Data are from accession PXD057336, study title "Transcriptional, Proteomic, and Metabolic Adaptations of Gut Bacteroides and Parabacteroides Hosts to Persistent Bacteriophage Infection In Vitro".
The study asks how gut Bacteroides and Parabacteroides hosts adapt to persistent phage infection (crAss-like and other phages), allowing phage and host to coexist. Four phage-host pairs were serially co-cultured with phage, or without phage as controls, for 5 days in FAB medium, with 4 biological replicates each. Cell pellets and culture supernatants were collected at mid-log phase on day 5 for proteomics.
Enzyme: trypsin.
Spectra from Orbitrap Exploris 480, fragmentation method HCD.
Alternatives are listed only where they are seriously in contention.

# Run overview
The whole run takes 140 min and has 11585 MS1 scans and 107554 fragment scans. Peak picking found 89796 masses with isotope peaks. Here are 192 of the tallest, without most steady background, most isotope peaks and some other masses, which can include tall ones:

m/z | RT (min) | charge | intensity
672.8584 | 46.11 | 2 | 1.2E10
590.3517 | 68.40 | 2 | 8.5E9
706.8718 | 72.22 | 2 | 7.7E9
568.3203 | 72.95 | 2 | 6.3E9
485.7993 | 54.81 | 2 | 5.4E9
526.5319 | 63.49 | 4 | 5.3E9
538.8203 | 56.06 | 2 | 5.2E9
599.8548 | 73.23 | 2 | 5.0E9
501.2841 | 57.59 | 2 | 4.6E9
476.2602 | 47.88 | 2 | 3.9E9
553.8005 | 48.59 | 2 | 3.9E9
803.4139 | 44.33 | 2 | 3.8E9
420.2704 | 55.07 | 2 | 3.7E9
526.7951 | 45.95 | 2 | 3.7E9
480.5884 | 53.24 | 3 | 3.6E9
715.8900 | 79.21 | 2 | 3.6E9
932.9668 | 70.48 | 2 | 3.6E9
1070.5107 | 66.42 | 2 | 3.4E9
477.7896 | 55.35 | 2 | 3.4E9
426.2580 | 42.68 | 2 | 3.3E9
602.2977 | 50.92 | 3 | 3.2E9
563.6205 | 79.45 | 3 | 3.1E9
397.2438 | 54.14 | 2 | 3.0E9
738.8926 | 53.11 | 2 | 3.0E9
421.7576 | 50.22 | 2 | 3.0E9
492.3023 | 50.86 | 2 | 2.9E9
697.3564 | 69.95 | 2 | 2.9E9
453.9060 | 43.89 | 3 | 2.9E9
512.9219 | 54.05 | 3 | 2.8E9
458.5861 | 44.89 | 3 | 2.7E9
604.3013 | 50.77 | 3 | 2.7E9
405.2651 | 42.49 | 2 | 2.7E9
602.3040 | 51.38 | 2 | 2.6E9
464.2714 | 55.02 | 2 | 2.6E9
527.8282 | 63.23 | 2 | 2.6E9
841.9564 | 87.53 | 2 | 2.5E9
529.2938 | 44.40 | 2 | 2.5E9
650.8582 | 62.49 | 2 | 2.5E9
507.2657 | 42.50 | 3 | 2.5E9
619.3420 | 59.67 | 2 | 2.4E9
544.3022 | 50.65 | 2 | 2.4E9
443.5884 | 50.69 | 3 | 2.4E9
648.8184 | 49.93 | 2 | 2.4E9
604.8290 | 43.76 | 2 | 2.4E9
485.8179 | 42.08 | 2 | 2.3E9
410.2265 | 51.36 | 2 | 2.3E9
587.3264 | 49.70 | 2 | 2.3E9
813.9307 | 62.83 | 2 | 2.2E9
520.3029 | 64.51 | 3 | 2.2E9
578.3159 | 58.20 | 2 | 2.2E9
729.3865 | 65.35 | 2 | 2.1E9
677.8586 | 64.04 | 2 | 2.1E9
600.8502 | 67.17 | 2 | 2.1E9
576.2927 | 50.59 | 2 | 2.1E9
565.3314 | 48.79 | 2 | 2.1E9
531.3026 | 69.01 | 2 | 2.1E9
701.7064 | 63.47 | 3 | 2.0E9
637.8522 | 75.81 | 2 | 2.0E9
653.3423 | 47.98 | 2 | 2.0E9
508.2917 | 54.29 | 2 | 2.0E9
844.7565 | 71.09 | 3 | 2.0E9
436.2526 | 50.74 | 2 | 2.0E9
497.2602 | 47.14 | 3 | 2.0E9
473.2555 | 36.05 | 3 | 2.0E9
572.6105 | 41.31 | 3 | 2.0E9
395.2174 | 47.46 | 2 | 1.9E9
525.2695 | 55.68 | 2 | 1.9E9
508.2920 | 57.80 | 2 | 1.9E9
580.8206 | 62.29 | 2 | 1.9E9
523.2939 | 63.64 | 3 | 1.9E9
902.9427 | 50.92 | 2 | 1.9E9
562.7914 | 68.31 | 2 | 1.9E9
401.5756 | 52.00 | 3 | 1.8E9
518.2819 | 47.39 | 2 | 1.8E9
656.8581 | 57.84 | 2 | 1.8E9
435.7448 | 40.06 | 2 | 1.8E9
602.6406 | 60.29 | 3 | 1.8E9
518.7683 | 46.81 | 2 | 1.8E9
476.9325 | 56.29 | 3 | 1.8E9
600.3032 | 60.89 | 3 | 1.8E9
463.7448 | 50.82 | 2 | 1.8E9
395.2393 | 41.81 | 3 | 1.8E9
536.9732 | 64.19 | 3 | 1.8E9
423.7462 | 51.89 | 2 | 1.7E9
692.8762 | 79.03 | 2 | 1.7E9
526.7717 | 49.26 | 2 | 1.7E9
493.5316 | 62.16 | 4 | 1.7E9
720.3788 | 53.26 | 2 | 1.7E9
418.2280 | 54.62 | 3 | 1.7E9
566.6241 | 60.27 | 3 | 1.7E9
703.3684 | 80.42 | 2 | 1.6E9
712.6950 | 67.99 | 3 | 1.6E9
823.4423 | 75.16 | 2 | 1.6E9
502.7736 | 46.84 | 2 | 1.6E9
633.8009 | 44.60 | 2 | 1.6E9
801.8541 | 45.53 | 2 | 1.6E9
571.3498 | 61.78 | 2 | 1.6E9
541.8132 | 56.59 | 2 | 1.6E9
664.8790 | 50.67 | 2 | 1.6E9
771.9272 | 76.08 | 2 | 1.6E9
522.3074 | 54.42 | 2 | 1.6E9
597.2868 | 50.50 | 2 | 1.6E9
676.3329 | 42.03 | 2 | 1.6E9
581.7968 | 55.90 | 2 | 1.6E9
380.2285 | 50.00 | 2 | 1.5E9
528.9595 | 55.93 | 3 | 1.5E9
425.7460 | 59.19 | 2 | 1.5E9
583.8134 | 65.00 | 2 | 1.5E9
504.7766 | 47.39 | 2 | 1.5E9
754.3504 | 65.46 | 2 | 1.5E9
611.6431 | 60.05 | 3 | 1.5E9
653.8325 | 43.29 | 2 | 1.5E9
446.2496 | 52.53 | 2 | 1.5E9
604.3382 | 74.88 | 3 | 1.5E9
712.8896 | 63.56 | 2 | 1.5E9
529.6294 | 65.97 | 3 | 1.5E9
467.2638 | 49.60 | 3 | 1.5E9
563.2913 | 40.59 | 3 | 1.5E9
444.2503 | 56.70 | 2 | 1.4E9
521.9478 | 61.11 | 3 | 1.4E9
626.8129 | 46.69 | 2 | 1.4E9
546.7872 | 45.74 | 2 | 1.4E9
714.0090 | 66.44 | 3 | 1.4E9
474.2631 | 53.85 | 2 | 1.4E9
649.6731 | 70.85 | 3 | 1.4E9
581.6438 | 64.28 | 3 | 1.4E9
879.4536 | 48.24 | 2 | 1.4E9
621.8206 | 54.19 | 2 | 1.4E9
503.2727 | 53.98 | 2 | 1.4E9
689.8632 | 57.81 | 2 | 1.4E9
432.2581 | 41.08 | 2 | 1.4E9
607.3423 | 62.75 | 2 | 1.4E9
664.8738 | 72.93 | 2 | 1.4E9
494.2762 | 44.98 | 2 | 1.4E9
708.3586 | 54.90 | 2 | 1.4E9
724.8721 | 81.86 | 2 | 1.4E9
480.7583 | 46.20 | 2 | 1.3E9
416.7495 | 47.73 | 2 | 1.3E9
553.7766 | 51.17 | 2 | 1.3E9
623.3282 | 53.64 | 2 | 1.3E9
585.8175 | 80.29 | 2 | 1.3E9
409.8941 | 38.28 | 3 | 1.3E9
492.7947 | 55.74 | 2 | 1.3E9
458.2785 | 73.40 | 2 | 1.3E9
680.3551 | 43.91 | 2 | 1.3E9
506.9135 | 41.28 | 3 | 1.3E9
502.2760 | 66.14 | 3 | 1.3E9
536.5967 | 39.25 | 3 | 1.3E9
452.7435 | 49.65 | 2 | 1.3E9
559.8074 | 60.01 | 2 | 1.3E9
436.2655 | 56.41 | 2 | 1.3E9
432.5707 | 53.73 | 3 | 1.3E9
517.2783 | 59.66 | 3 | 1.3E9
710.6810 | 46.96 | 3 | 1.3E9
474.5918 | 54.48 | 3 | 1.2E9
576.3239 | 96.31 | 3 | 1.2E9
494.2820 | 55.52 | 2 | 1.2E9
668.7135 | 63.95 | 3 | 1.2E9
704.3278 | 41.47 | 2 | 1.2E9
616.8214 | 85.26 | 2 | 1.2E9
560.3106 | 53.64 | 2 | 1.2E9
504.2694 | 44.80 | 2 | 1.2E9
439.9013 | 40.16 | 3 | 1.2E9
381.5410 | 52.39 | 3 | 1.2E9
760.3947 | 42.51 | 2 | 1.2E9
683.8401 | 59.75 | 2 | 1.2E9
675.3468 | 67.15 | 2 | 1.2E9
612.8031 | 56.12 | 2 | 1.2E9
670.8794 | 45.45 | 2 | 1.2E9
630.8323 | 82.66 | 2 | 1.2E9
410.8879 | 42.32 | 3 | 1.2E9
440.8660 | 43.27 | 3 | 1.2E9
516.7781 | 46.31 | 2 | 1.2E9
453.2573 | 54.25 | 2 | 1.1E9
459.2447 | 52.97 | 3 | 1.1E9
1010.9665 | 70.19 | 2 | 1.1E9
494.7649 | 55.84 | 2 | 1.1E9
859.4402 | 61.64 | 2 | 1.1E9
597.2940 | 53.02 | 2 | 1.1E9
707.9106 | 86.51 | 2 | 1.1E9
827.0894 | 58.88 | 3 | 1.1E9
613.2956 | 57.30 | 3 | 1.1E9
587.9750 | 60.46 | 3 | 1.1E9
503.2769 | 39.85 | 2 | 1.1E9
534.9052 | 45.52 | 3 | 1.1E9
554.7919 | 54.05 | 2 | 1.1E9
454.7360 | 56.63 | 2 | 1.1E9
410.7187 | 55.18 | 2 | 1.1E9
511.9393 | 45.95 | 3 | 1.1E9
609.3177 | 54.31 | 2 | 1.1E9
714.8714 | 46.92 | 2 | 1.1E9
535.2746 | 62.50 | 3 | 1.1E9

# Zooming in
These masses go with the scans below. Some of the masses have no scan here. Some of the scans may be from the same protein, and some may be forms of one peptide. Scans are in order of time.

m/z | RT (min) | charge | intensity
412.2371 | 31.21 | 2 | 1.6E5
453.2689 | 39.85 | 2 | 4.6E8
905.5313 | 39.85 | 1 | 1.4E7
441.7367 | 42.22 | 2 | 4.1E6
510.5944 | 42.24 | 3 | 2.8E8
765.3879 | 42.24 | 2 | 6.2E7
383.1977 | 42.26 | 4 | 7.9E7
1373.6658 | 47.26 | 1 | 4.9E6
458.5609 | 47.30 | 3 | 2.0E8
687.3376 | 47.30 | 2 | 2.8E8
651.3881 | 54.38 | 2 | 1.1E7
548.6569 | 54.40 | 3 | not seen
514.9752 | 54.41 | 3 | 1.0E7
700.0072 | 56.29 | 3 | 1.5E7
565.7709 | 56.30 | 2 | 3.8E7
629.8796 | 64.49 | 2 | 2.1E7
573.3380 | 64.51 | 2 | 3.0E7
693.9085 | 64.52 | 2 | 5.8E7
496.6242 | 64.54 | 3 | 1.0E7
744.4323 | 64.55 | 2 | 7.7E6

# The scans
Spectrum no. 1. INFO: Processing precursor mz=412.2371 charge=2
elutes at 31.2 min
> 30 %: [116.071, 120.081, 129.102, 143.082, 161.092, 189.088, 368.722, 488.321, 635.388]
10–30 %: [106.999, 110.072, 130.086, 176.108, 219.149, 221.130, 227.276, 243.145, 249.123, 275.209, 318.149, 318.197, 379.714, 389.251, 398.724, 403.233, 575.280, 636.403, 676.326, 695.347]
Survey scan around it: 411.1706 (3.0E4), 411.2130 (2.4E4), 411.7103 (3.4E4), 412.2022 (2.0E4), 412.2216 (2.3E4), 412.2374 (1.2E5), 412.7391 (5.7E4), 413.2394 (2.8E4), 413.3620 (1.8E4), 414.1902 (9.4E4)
Sequence: STFVNKK
P(correct): 99%
Also possible: none close
What each peak is: 120.08 immonium F | 129.10 y1-H2O | 130.09 y1-NH3 | 161.09 a2 | 189.09 b2 | 221.13 TF-CO internal | 243.15 NK internal | 249.12 TF internal | 275.21 y2 | 318.15 b3-H2O | 318.20 y5++ | 368.72 y6++ | 389.25 y3 | 403.23 parent-H2O++ | 488.32 y4 | 635.39 y5

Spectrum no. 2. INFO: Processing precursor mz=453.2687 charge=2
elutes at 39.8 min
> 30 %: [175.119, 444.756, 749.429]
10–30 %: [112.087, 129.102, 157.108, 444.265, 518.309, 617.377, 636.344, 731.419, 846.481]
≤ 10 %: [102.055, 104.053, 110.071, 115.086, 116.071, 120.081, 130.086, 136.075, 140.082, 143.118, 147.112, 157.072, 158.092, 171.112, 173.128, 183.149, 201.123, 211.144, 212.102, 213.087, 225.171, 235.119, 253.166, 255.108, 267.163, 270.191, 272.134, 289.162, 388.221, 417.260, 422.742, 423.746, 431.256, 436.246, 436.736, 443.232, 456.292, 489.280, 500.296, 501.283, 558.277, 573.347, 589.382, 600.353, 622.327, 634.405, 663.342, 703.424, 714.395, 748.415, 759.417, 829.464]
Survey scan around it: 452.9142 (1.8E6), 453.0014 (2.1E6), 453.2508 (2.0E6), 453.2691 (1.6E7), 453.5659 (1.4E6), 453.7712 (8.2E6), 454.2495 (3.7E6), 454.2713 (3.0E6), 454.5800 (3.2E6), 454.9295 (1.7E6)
Sequence: RIFTVNR
P(correct): 99%
Also possible: none close
What each peak is: 112.09 immonium R-NH3 | 120.08 immonium F | 157.11 y1-H2O | 158.09 y1-NH3 | 173.13 TV-CO internal | 175.12 y1 | 201.12 TV internal | 253.17 b2-NH3 | 270.19 b2 | 272.13 y2-NH3 | 289.16 y2 | 417.26 b3 | 444.27 parent-H2O++ | 444.76 parent-NH3++ | 489.28 y4 | 500.30 b4-H2O | 501.28 b4-NH3 | 518.31 b4 | 589.38 a5 | 600.35 b5-NH3 | 617.38 b5 | 636.34 y5 | 703.42 a6 | 714.40 b6-NH3 | 731.42 b6 | 749.43 y6

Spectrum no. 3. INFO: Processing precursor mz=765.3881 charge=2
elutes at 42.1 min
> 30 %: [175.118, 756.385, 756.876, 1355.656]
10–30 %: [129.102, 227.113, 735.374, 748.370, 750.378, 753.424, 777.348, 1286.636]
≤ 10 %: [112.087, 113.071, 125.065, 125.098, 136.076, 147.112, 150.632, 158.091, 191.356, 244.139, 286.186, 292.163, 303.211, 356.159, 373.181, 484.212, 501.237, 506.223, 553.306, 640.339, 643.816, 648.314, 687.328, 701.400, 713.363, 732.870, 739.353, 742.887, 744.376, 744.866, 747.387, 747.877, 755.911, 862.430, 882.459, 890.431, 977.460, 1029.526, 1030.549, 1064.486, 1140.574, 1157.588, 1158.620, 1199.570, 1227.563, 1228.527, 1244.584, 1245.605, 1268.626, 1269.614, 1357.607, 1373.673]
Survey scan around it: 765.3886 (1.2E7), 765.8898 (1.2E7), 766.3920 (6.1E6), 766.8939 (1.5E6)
Sequence: SREQFELSSYKR
P(correct): 99%
Also possible: none close
What each peak is: 112.09 immonium R-NH3 | 136.08 immonium Y | 158.09 y1-NH3 | 175.12 y1 | 227.11 b2-NH3 | 244.14 b2 | 286.19 y2-NH3 | 292.16 YK internal | 303.21 y2 | 356.16 b3-NH3 | 373.18 b3 | 484.21 b4-NH3 | 501.24 b4 | 553.31 y4 | 640.34 y5 | 643.82 y10++ | 648.31 b5 | 713.36 y11-NH3++ | 753.42 y6 | 756.39 parent-H2O++ | 756.88 parent-NH3++ | 777.35 b6 | 882.46 y7 | 890.43 b7 | 977.46 b8 | 1029.53 y8 | 1064.49 b9 | 1140.57 y9-NH3 | 1157.59 y9 | 1199.57 a10 | 1227.56 b10 | 1268.63 y10-H2O | 1269.61 y10-NH3 | 1286.64 y10 | 1355.66 b11

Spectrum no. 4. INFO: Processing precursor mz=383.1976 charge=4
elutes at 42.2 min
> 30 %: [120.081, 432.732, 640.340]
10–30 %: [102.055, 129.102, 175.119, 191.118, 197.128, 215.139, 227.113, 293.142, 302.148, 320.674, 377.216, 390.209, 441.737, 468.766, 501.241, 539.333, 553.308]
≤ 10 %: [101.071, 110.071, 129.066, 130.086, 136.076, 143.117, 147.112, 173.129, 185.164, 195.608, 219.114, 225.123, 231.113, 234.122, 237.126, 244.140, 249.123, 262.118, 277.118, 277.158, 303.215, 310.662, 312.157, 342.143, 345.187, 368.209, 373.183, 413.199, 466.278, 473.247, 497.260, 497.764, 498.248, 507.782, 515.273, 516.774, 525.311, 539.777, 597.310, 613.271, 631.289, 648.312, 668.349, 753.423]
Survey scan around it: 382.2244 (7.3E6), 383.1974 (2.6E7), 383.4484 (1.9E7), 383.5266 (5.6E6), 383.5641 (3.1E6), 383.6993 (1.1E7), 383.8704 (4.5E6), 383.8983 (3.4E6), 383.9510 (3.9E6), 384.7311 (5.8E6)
Same neutral mass as scan 3, in a different charge state and at about the same time. Shared peaks include that scan's b3, b4, b5, y1, y2, y4, y5 and y6.
Sequence: SREQFELSSYKR
P(correct): 99%
Also possible: none close
What each peak is: 101.07 immonium Q | 102.06 immonium E | 120.08 immonium F | 136.08 immonium Y | 175.12 y1 | 227.11 b2-NH3 | 244.14 b2 | 249.12 FE-CO internal | 277.12 FE internal | 277.16 y4++ | 303.22 y2 | 312.16 y5-NH3++ | 320.67 y5++ | 345.19 a3 | 368.21 y6-H2O++ | 373.18 b3 | 377.22 y6++ | 432.73 y7-H2O++ | 441.74 y7++ | 466.28 y3 | 473.25 a4 | 501.24 b4 | 515.27 y8++ | 553.31 y4 | 631.29 b5-NH3 | 640.34 y5 | 648.31 b5 | 753.42 y6

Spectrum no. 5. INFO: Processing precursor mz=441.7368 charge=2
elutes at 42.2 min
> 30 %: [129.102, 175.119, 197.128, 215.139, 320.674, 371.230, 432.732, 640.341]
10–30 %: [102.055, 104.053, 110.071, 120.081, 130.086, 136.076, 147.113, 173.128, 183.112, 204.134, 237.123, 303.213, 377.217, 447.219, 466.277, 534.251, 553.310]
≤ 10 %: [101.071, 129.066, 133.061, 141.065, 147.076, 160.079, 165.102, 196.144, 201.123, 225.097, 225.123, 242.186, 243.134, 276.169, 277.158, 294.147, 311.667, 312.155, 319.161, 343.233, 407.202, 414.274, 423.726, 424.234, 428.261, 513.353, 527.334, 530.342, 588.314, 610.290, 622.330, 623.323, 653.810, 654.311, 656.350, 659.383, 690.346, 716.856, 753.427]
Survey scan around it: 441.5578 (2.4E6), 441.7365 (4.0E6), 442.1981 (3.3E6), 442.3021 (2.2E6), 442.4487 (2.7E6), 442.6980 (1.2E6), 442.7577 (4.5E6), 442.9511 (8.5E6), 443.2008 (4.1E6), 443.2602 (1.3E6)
Relative to scan 4, this peptide measures about 647.30 Da lighter. The peaks in common include that scan's y2, y3, y4, y4++, y5, y5++, y6 and y6++.
Sequence: ELSSYKR
P(correct): 99%
Also possible: none close
What each peak is: 102.06 a1 | 136.08 immonium Y | 173.13 LS-CO internal | 175.12 y1 | 183.11 LS-H2O internal | 201.12 LS internal | 215.14 a2 | 225.12 b2-H2O | 243.13 b2 | 277.16 y4++ | 303.21 y2 | 311.67 y5-H2O++ | 312.16 b3-H2O | 320.67 y5++ | 377.22 y6++ | 432.73 parent-H2O++ | 466.28 y3 | 553.31 y4 | 622.33 y5-H2O | 640.34 y5 | 690.35 b6-H2O | 753.43 y6

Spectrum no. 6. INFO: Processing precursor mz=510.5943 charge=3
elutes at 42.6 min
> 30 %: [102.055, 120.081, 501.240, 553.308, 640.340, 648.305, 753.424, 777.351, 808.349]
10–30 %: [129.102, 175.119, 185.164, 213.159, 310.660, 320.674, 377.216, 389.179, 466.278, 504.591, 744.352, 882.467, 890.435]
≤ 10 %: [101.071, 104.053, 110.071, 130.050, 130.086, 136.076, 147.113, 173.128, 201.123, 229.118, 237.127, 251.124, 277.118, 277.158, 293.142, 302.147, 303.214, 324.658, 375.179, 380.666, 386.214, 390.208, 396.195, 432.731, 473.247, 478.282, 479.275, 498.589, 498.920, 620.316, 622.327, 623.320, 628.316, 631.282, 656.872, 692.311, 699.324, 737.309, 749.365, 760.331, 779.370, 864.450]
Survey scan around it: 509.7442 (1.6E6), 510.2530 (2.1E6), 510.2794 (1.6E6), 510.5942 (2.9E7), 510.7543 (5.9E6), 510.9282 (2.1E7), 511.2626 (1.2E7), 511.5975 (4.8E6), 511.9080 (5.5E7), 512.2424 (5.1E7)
The same neutral mass as scan 4, at another charge and at about the same time. Recurring here: that scan's y2, y3, y4, y4++, y5, y5++, y6 and y6++.
Sequence: SREQFELSSYKR
P(correct): 99%
Also possible: none close
What each peak is: 101.07 immonium Q | 102.06 immonium E | 120.08 immonium F | 136.08 immonium Y | 173.13 LS-CO internal | 175.12 y1 | 201.12 LS internal | 251.12 b4++ | 277.12 FE internal | 277.16 y4++ | 303.21 y2 | 320.67 y5++ | 324.66 b5++ | 377.22 y6++ | 380.67 b6-NH3++ | 389.18 b6++ | 432.73 y7-H2O++ | 466.28 y3 | 473.25 a4 | 501.24 b4 | 504.59 parent-H2O+++ | 553.31 y4 | 620.32 a5 | 622.33 y5-H2O | 623.32 y5-NH3 | 631.28 b5-NH3 | 640.34 y5 | 648.31 b5 | 753.42 y6 | 760.33 b6-NH3 | 777.35 b6 | 864.45 y7-H2O | 882.47 y7 | 890.44 b7

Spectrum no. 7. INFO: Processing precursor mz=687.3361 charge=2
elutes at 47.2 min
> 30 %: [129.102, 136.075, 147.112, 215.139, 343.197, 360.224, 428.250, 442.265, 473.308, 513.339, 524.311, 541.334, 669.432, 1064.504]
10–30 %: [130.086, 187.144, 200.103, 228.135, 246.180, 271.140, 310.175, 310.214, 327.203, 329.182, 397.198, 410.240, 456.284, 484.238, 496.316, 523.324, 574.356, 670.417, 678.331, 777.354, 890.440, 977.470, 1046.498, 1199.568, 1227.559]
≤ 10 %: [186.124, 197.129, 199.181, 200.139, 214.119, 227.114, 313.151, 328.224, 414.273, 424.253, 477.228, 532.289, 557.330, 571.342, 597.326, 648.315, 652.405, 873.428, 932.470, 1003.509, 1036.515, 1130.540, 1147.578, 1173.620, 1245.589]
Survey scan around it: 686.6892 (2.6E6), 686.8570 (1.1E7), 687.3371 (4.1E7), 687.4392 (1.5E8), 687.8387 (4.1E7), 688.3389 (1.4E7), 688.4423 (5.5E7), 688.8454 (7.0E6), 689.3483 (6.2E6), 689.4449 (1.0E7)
Against scan 6, the neutral mass is about 156.10 Da lighter. Shared peaks include scan 6's b5, b6 and b7. Shifted by that mass: that scan's y2 to 147.11 (y1 here), y3 to 310.18 (y2 here), y5 to 484.24 (y4 here), y6 to 597.33 (y5 here).
Sequence: SREQFELSSYK
P(correct): 99%
Also possible: none close
What each peak is: 129.10 y1-H2O | 130.09 y1-NH3 | 136.08 immonium Y | 147.11 y1 | 227.11 b2-NH3 | 310.18 y2 | 484.24 y4 | 597.33 y5 | 648.32 b5 | 678.33 parent-H2O++ | 777.35 b6 | 873.43 y7 | 890.44 b7 | 977.47 b8 | 1046.50 b9-H2O | 1064.50 b9 | 1130.54 y9 | 1199.57 a10 | 1227.56 b10

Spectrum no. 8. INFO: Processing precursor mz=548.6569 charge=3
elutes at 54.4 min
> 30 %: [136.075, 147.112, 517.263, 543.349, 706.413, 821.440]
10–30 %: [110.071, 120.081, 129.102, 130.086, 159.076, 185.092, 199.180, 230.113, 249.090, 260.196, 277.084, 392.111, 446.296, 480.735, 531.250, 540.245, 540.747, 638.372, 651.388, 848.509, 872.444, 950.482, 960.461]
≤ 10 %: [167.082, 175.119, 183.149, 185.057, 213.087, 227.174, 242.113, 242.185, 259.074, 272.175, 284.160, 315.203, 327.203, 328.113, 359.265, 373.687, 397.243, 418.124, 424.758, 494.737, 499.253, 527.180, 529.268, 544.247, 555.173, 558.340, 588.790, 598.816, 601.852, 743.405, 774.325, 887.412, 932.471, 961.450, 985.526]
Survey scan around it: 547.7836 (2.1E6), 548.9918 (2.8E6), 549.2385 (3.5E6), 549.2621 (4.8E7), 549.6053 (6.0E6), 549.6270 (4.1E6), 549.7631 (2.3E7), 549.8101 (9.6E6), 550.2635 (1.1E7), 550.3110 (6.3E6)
Sequence: TGAIVSGPIPLPTHKR
P(correct): 90%
Also possible: none close
What each peak is: 110.07 immonium H | 159.08 b2 | 175.12 y1 | 230.11 b3 | 424.76 y7++ | 558.34 y10++ | 601.85 y11++ | 638.37 y5 | 651.39 y12++ | 848.51 y7

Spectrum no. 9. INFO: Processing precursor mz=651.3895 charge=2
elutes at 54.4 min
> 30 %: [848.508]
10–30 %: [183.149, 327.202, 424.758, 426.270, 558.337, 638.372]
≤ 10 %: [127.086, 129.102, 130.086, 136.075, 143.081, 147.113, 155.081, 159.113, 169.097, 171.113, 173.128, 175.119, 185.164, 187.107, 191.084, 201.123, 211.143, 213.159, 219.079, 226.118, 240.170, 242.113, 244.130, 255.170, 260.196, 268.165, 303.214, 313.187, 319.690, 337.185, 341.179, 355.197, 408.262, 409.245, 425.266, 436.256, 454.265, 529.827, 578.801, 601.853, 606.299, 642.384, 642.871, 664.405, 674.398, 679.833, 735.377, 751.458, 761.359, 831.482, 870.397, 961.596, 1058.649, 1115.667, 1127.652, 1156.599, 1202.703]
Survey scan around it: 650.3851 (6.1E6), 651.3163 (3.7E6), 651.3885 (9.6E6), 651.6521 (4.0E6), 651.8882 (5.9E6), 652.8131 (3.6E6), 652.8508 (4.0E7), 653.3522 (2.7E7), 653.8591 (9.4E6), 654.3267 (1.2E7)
Against scan 8, the neutral mass is about 342.18 Da lighter. The peaks in common include that scan's y1, y5, y7, y7++, y10++ and y11++.
Sequence: VSGPIPLPTHKR
P(correct): 99%
Also possible: none close
What each peak is: 127.09 GP-CO internal | 155.08 GP internal | 159.11 a2 | 169.10 b2-H2O | 175.12 y1 | 183.15 PI-CO internal | 187.11 b2 | 211.14 PI internal | 226.12 b3-H2O | 242.11 SGP internal | 244.13 b3 | 268.17 GPI internal | 303.21 y2 | 313.19 a4 | 341.18 b4 | 355.20 SGPI internal | 409.25 PLPT internal | 424.76 y7++ | 426.27 a5 | 436.26 b5-H2O | 454.27 b5 | 529.83 y9++ | 558.34 y10++ | 601.85 y11++ | 638.37 y5 | 642.38 parent-H2O++ | 642.87 parent-NH3++ | 664.41 b7 | 674.40 PLPTHK internal | 751.46 y6 | 831.48 y7-NH3 | 848.51 y7 | 961.60 y8 | 1058.65 y9 | 1115.67 y10 | 1127.65 b11 | 1202.70 y11

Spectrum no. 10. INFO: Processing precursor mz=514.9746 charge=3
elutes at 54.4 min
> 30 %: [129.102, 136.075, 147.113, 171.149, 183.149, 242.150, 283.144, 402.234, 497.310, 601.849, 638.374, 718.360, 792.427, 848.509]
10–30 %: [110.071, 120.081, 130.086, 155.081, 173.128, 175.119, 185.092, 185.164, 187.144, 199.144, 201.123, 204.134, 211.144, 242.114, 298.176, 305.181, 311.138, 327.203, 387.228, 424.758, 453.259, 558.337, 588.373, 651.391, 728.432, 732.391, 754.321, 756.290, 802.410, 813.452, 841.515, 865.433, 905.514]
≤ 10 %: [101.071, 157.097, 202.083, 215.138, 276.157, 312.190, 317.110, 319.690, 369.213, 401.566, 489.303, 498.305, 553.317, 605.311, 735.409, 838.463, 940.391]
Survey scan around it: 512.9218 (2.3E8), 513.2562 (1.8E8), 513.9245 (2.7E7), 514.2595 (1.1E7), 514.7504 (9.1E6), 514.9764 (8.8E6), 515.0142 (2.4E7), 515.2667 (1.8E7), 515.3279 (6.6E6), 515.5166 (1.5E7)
Compared with scan 8, this peptide measures about 101.05 Da lighter. The peaks in common include that scan's y1, y5, y7, y7++, y10++, y11++ and y12++.
Sequence: GAIVSGPIPLPTHKR
P(correct): 90%
Also possible: none close
What each peak is: 101.07 a2 | 110.07 immonium H | 175.12 y1 | 242.11 SGP internal | 242.15 b3 | 312.19 LPT internal | 319.69 y5++ | 424.76 y7++ | 558.34 y10++ | 601.85 y11++ | 638.37 y5 | 651.39 y12++ | 848.51 y7

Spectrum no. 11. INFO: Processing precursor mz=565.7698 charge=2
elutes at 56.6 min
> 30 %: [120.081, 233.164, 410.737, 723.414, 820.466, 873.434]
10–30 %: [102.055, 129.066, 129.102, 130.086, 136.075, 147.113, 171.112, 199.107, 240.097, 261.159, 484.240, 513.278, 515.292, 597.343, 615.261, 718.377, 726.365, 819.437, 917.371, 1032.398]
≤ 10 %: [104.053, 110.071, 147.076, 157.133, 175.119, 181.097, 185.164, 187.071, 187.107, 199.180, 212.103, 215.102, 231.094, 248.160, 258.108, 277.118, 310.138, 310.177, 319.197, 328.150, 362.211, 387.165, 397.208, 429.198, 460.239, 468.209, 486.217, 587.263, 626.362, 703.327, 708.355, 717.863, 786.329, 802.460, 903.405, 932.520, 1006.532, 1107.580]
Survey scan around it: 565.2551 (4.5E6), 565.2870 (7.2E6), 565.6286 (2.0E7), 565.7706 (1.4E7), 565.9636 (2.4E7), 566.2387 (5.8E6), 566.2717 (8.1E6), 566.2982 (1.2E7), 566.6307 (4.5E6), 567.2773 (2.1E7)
Compared with scan 7, the neutral mass is about 243.13 Da lighter. Recurring here: that scan's y1, y2, y4 and y7.
Sequence: EQFELSSYK
P(correct): 99%
Also possible: none close
What each peak is: 102.06 a1 | 120.08 immonium F | 129.10 y1-H2O | 130.09 y1-NH3 | 136.08 immonium Y | 147.11 y1 | 240.10 b2-H2O | 258.11 b2 | 310.18 y2 | 387.17 b3-H2O | 397.21 y3 | 484.24 y4 | 708.36 y6-H2O | 726.37 y6 | 873.43 y7
Another precursor seems to contribute: FLPTETGEPPLGHATK/3 at m/z 565.63, with 248.16 y2 | 261.16 b2 | 319.20 y3 | 513.28 y5 | 626.36 y6 | 723.41 y7 | 820.47 y8 | 1006.53 y10 | 1107.58 y11

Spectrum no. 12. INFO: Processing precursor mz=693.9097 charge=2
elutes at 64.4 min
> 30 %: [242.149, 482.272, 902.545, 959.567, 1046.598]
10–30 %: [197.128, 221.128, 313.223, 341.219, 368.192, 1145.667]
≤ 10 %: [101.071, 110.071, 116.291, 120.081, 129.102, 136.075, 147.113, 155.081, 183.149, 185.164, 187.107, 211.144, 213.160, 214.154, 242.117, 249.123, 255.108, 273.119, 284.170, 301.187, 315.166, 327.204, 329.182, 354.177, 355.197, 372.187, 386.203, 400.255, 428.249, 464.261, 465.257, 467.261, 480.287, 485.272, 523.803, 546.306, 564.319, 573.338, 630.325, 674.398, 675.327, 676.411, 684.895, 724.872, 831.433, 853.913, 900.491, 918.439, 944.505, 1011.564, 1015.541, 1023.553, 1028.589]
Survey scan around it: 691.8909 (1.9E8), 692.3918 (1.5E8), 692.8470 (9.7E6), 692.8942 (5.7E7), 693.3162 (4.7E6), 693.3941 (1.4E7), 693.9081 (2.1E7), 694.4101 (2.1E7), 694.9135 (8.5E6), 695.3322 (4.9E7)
Against scan 10, this peptide measures about 156.10 Da lighter. Shared peaks include that scan's b3. Shifted by that mass, divided by the ion's charge: scan 10's y5 to 482.27 (y4 here), y10++ to 480.29 (y9++ here), y11++ to 523.80 (y10++ here), y12++ to 573.34 (y11++ here).
Sequence: GAIVSGPIPLPTHK
P(correct): 99%
Also possible: none close
What each peak is: 101.07 a2 | 110.07 immonium H | 129.10 y1-H2O | 147.11 y1 | 155.08 GP internal | 183.15 PI-CO internal | 185.16 IV-CO internal | 187.11 VS internal | 211.14 PI internal | 213.16 IV internal | 214.15 a3 | 242.15 b3 | 284.17 y2 | 313.22 a4 | 341.22 b4 | 355.20 SGPI internal | 368.19 y3-NH3 | 400.26 a5 | 428.25 b5 | 464.26 y4-H2O | 467.26 b6-H2O | 480.29 y9++ | 482.27 y4 | 485.27 b6 | 523.80 y10++ | 546.31 PLPTH internal | 564.32 b7-H2O | 573.34 y11++ | 674.40 y6-H2O | 902.55 y8 | 959.57 y9 | 1028.59 y10-H2O | 1046.60 y10 | 1145.67 y11

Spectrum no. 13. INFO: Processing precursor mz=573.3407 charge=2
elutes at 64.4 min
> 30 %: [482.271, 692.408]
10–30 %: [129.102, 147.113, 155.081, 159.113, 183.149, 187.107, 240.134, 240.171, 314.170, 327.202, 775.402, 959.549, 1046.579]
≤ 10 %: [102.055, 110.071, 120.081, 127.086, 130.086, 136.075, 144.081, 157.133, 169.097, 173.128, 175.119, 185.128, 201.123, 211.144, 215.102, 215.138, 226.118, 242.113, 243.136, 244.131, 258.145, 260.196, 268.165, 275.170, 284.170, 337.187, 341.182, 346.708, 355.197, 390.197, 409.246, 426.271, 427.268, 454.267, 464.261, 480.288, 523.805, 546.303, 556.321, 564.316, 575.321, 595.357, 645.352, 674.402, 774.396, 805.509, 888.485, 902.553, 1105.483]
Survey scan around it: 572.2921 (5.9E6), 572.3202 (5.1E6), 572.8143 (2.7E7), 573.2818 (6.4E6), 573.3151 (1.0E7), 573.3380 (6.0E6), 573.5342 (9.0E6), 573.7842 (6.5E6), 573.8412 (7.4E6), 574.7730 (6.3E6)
Relative to scan 9, this peptide measures about 156.10 Da lighter. The peaks in common include scan 9's b2, b3, b4 and b5. Shifted by that mass, divided by the ion's charge: scan 9's y2 to 147.11 (y1 here), y5 to 482.27 (y4 here), y6 to 595.36 (y5 here), y7 to 692.41 (y6 here), y7++ to 346.71 (y6++ here).
Sequence: VSGPIPLPTHK
P(correct): 99%
Also possible: none close
What each peak is: 110.07 immonium H | 127.09 GP-CO internal | 129.10 y1-H2O | 130.09 y1-NH3 | 147.11 y1 | 155.08 GP internal | 159.11 a2 | 169.10 b2-H2O | 183.15 PI-CO internal | 187.11 b2 | 211.14 PI internal | 226.12 b3-H2O | 242.11 SGP internal | 244.13 b3 | 268.17 GPI internal | 284.17 y2 | 341.18 b4 | 346.71 y6++ | 355.20 SGPI internal | 409.25 PLPT internal | 426.27 a5 | 454.27 b5 | 464.26 y4-H2O | 480.29 y9++ | 482.27 y4 | 523.81 y10++ | 546.30 PLPTH internal | 595.36 y5 | 674.40 y6-H2O | 692.41 y6 | 902.55 y8

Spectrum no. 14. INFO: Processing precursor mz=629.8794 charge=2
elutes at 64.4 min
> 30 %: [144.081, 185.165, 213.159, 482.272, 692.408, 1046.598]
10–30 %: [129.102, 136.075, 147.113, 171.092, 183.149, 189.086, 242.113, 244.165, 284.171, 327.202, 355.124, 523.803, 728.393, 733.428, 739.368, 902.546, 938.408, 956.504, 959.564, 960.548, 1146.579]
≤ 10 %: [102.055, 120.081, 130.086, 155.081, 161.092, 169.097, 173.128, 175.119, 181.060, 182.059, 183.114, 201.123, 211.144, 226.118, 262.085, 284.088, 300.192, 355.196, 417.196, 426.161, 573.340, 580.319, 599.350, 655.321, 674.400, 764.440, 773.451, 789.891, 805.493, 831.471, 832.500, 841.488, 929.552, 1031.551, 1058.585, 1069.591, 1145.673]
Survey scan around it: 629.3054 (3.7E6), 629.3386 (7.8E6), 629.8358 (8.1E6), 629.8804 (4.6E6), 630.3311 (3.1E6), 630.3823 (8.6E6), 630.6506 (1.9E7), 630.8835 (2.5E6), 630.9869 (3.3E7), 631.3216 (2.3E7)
Relative to scan 13, this peptide measures about 113.08 Da heavier. The two peak together, so the shorter may have broken off the longer in the ion source. Recurring here: that scan's y1, y2, y4, y6, y8 and y10++. Moved by the same mass: that scan's b2 to 300.19 (b3 here).
Sequence: IVSGPIPLPTHK
P(correct): 99%
Also possible: none close
What each peak is: 129.10 y1-H2O | 130.09 y1-NH3 | 147.11 y1 | 155.08 GP internal | 183.15 PI-CO internal | 185.17 a2 | 211.14 PI internal | 213.16 b2 | 242.11 SGP internal | 284.17 y2 | 300.19 b3 | 355.20 SGPI internal | 482.27 y4 | 523.80 y10++ | 573.34 y11++ | 674.40 y6-H2O | 692.41 y6 | 805.49 y7 | 902.55 y8 | 959.56 y9 | 1046.60 y10 | 1145.67 y11

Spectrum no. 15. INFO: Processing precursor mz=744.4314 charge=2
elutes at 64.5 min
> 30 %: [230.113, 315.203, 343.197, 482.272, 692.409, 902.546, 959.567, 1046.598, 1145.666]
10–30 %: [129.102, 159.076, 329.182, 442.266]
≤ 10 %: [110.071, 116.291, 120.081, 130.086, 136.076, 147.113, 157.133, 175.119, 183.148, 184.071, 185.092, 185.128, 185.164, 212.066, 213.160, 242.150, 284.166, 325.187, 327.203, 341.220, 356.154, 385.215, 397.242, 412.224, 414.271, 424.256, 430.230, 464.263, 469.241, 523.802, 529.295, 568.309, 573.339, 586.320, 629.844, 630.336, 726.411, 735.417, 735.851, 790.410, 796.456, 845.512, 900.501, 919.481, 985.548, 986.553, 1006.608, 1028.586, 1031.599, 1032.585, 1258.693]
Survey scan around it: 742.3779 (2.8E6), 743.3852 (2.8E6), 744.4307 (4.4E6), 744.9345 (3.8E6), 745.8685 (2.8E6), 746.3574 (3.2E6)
Compared with scan 12, the neutral mass is about 101.04 Da heavier. The two peak together, so the shorter may have broken off the longer in the ion source. The peaks in common include scan 12's y1, y4, y8, y9, y10, y10++, y11 and y11++. Moved by the same mass: that scan's b3 to 343.20 (b4 here), b4 to 442.27 (b5 here), b5 to 529.30 (b6 here), b6 to 586.32 (b7 here), y2 to 385.22 (y3 here).
Sequence: TGAIVSGPIPLPTHK
P(correct): 99%
Also possible: none close
What each peak is: 110.07 immonium H | 129.10 y1-H2O | 130.09 y1-NH3 | 147.11 y1 | 157.13 AI-CO internal | 159.08 b2 | 185.13 AI internal | 185.16 IV-CO internal | 213.16 IV internal | 230.11 b3 | 242.15 GAI internal | 315.20 a4 | 325.19 b4-H2O | 341.22 GAIV internal | 343.20 b4 | 385.22 y3 | 414.27 a5 | 424.26 b5-H2O | 442.27 b5 | 464.26 y4-H2O | 482.27 y4 | 523.80 y10++ | 529.30 b6 | 568.31 b7-H2O | 573.34 y11++ | 586.32 b7 | 692.41 y6 | 796.46 b9 | 902.55 y8 | 959.57 y9 | 1028.59 y10-H2O | 1046.60 y10 | 1145.67 y11

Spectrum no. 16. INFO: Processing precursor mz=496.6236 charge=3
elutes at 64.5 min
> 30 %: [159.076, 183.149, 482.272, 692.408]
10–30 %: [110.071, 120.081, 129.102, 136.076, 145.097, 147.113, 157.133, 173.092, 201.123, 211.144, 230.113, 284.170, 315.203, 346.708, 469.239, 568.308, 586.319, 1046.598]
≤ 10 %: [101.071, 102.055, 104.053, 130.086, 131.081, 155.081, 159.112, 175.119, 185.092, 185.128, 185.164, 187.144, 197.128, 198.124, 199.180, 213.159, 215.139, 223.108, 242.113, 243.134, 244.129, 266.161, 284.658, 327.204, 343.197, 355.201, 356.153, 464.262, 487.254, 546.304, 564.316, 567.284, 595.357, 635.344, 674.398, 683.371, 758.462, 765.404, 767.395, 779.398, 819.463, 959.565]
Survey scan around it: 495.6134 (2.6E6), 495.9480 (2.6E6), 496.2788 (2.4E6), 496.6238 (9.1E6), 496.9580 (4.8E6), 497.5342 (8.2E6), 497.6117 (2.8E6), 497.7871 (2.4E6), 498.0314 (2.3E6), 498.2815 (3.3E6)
The same neutral mass as scan 15, at another charge and at about the same time. Shared peaks include scan 15's b3, b4, b7, y1, y4, y6, y9 and y10.
Sequence: TGAIVSGPIPLPTHK
P(correct): 99%
Also possible: none close
What each peak is: 110.07 immonium H | 129.10 y1-H2O | 130.09 y1-NH3 | 131.08 a2 | 147.11 y1 | 155.08 GP internal | 157.13 AI-CO internal | 159.08 b2 | 183.15 PI-CO internal | 185.13 AI internal | 185.16 IV-CO internal | 211.14 PI internal | 213.16 IV internal | 230.11 b3 | 242.11 SGP internal | 244.13 VSG internal | 266.16 y2-H2O | 284.17 y2 | 315.20 a4 | 343.20 b4 | 346.71 y6++ | 464.26 y4-H2O | 482.27 y4 | 546.30 PLPTH internal | 568.31 b7-H2O | 586.32 b7 | 595.36 y5 | 674.40 y6-H2O | 683.37 b8 | 692.41 y6 | 959.57 y9 | 1046.60 y10

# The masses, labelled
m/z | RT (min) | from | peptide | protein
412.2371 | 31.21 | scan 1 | STFVNKK | rpsJ
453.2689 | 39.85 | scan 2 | RIFTVNR | rpsJ
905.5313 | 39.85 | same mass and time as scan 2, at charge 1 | RIFTVNR | rpsJ
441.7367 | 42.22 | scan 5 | ELSSYKR | rpsJ
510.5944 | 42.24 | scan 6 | SREQFELSSYKR | rpsJ
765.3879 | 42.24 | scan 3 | SREQFELSSYKR | rpsJ
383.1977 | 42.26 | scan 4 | SREQFELSSYKR | rpsJ
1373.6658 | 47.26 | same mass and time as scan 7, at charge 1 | SREQFELSSYK | rpsJ
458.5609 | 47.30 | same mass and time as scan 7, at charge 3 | SREQFELSSYK | rpsJ
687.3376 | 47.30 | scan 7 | SREQFELSSYK | rpsJ
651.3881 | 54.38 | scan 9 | VSGPIPLPTHKR | rpsJ
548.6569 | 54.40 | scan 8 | TGAIVSGPIPLPTHKR | rpsJ
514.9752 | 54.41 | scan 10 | GAIVSGPIPLPTHKR | rpsJ
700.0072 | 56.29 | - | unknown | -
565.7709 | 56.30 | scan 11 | EQFELSSYK | rpsJ
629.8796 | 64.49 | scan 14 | IVSGPIPLPTHK | rpsJ
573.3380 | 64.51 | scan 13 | VSGPIPLPTHK | rpsJ
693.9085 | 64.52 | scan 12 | GAIVSGPIPLPTHK | rpsJ
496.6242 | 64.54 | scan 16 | TGAIVSGPIPLPTHK | rpsJ
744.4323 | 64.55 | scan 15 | TGAIVSGPIPLPTHK | rpsJ

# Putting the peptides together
- Scans 1, 2, 3, 4, 5, 6, 7, 8, 9, 10, 11, 12, 13, 14, 15 and 16: 13 peptides of Small ribosomal subunit protein uS10 (rpsJ, Q8A475, Bacteroides thetaiotaomicron). These scans cover residues 31-71 of its 101 residues.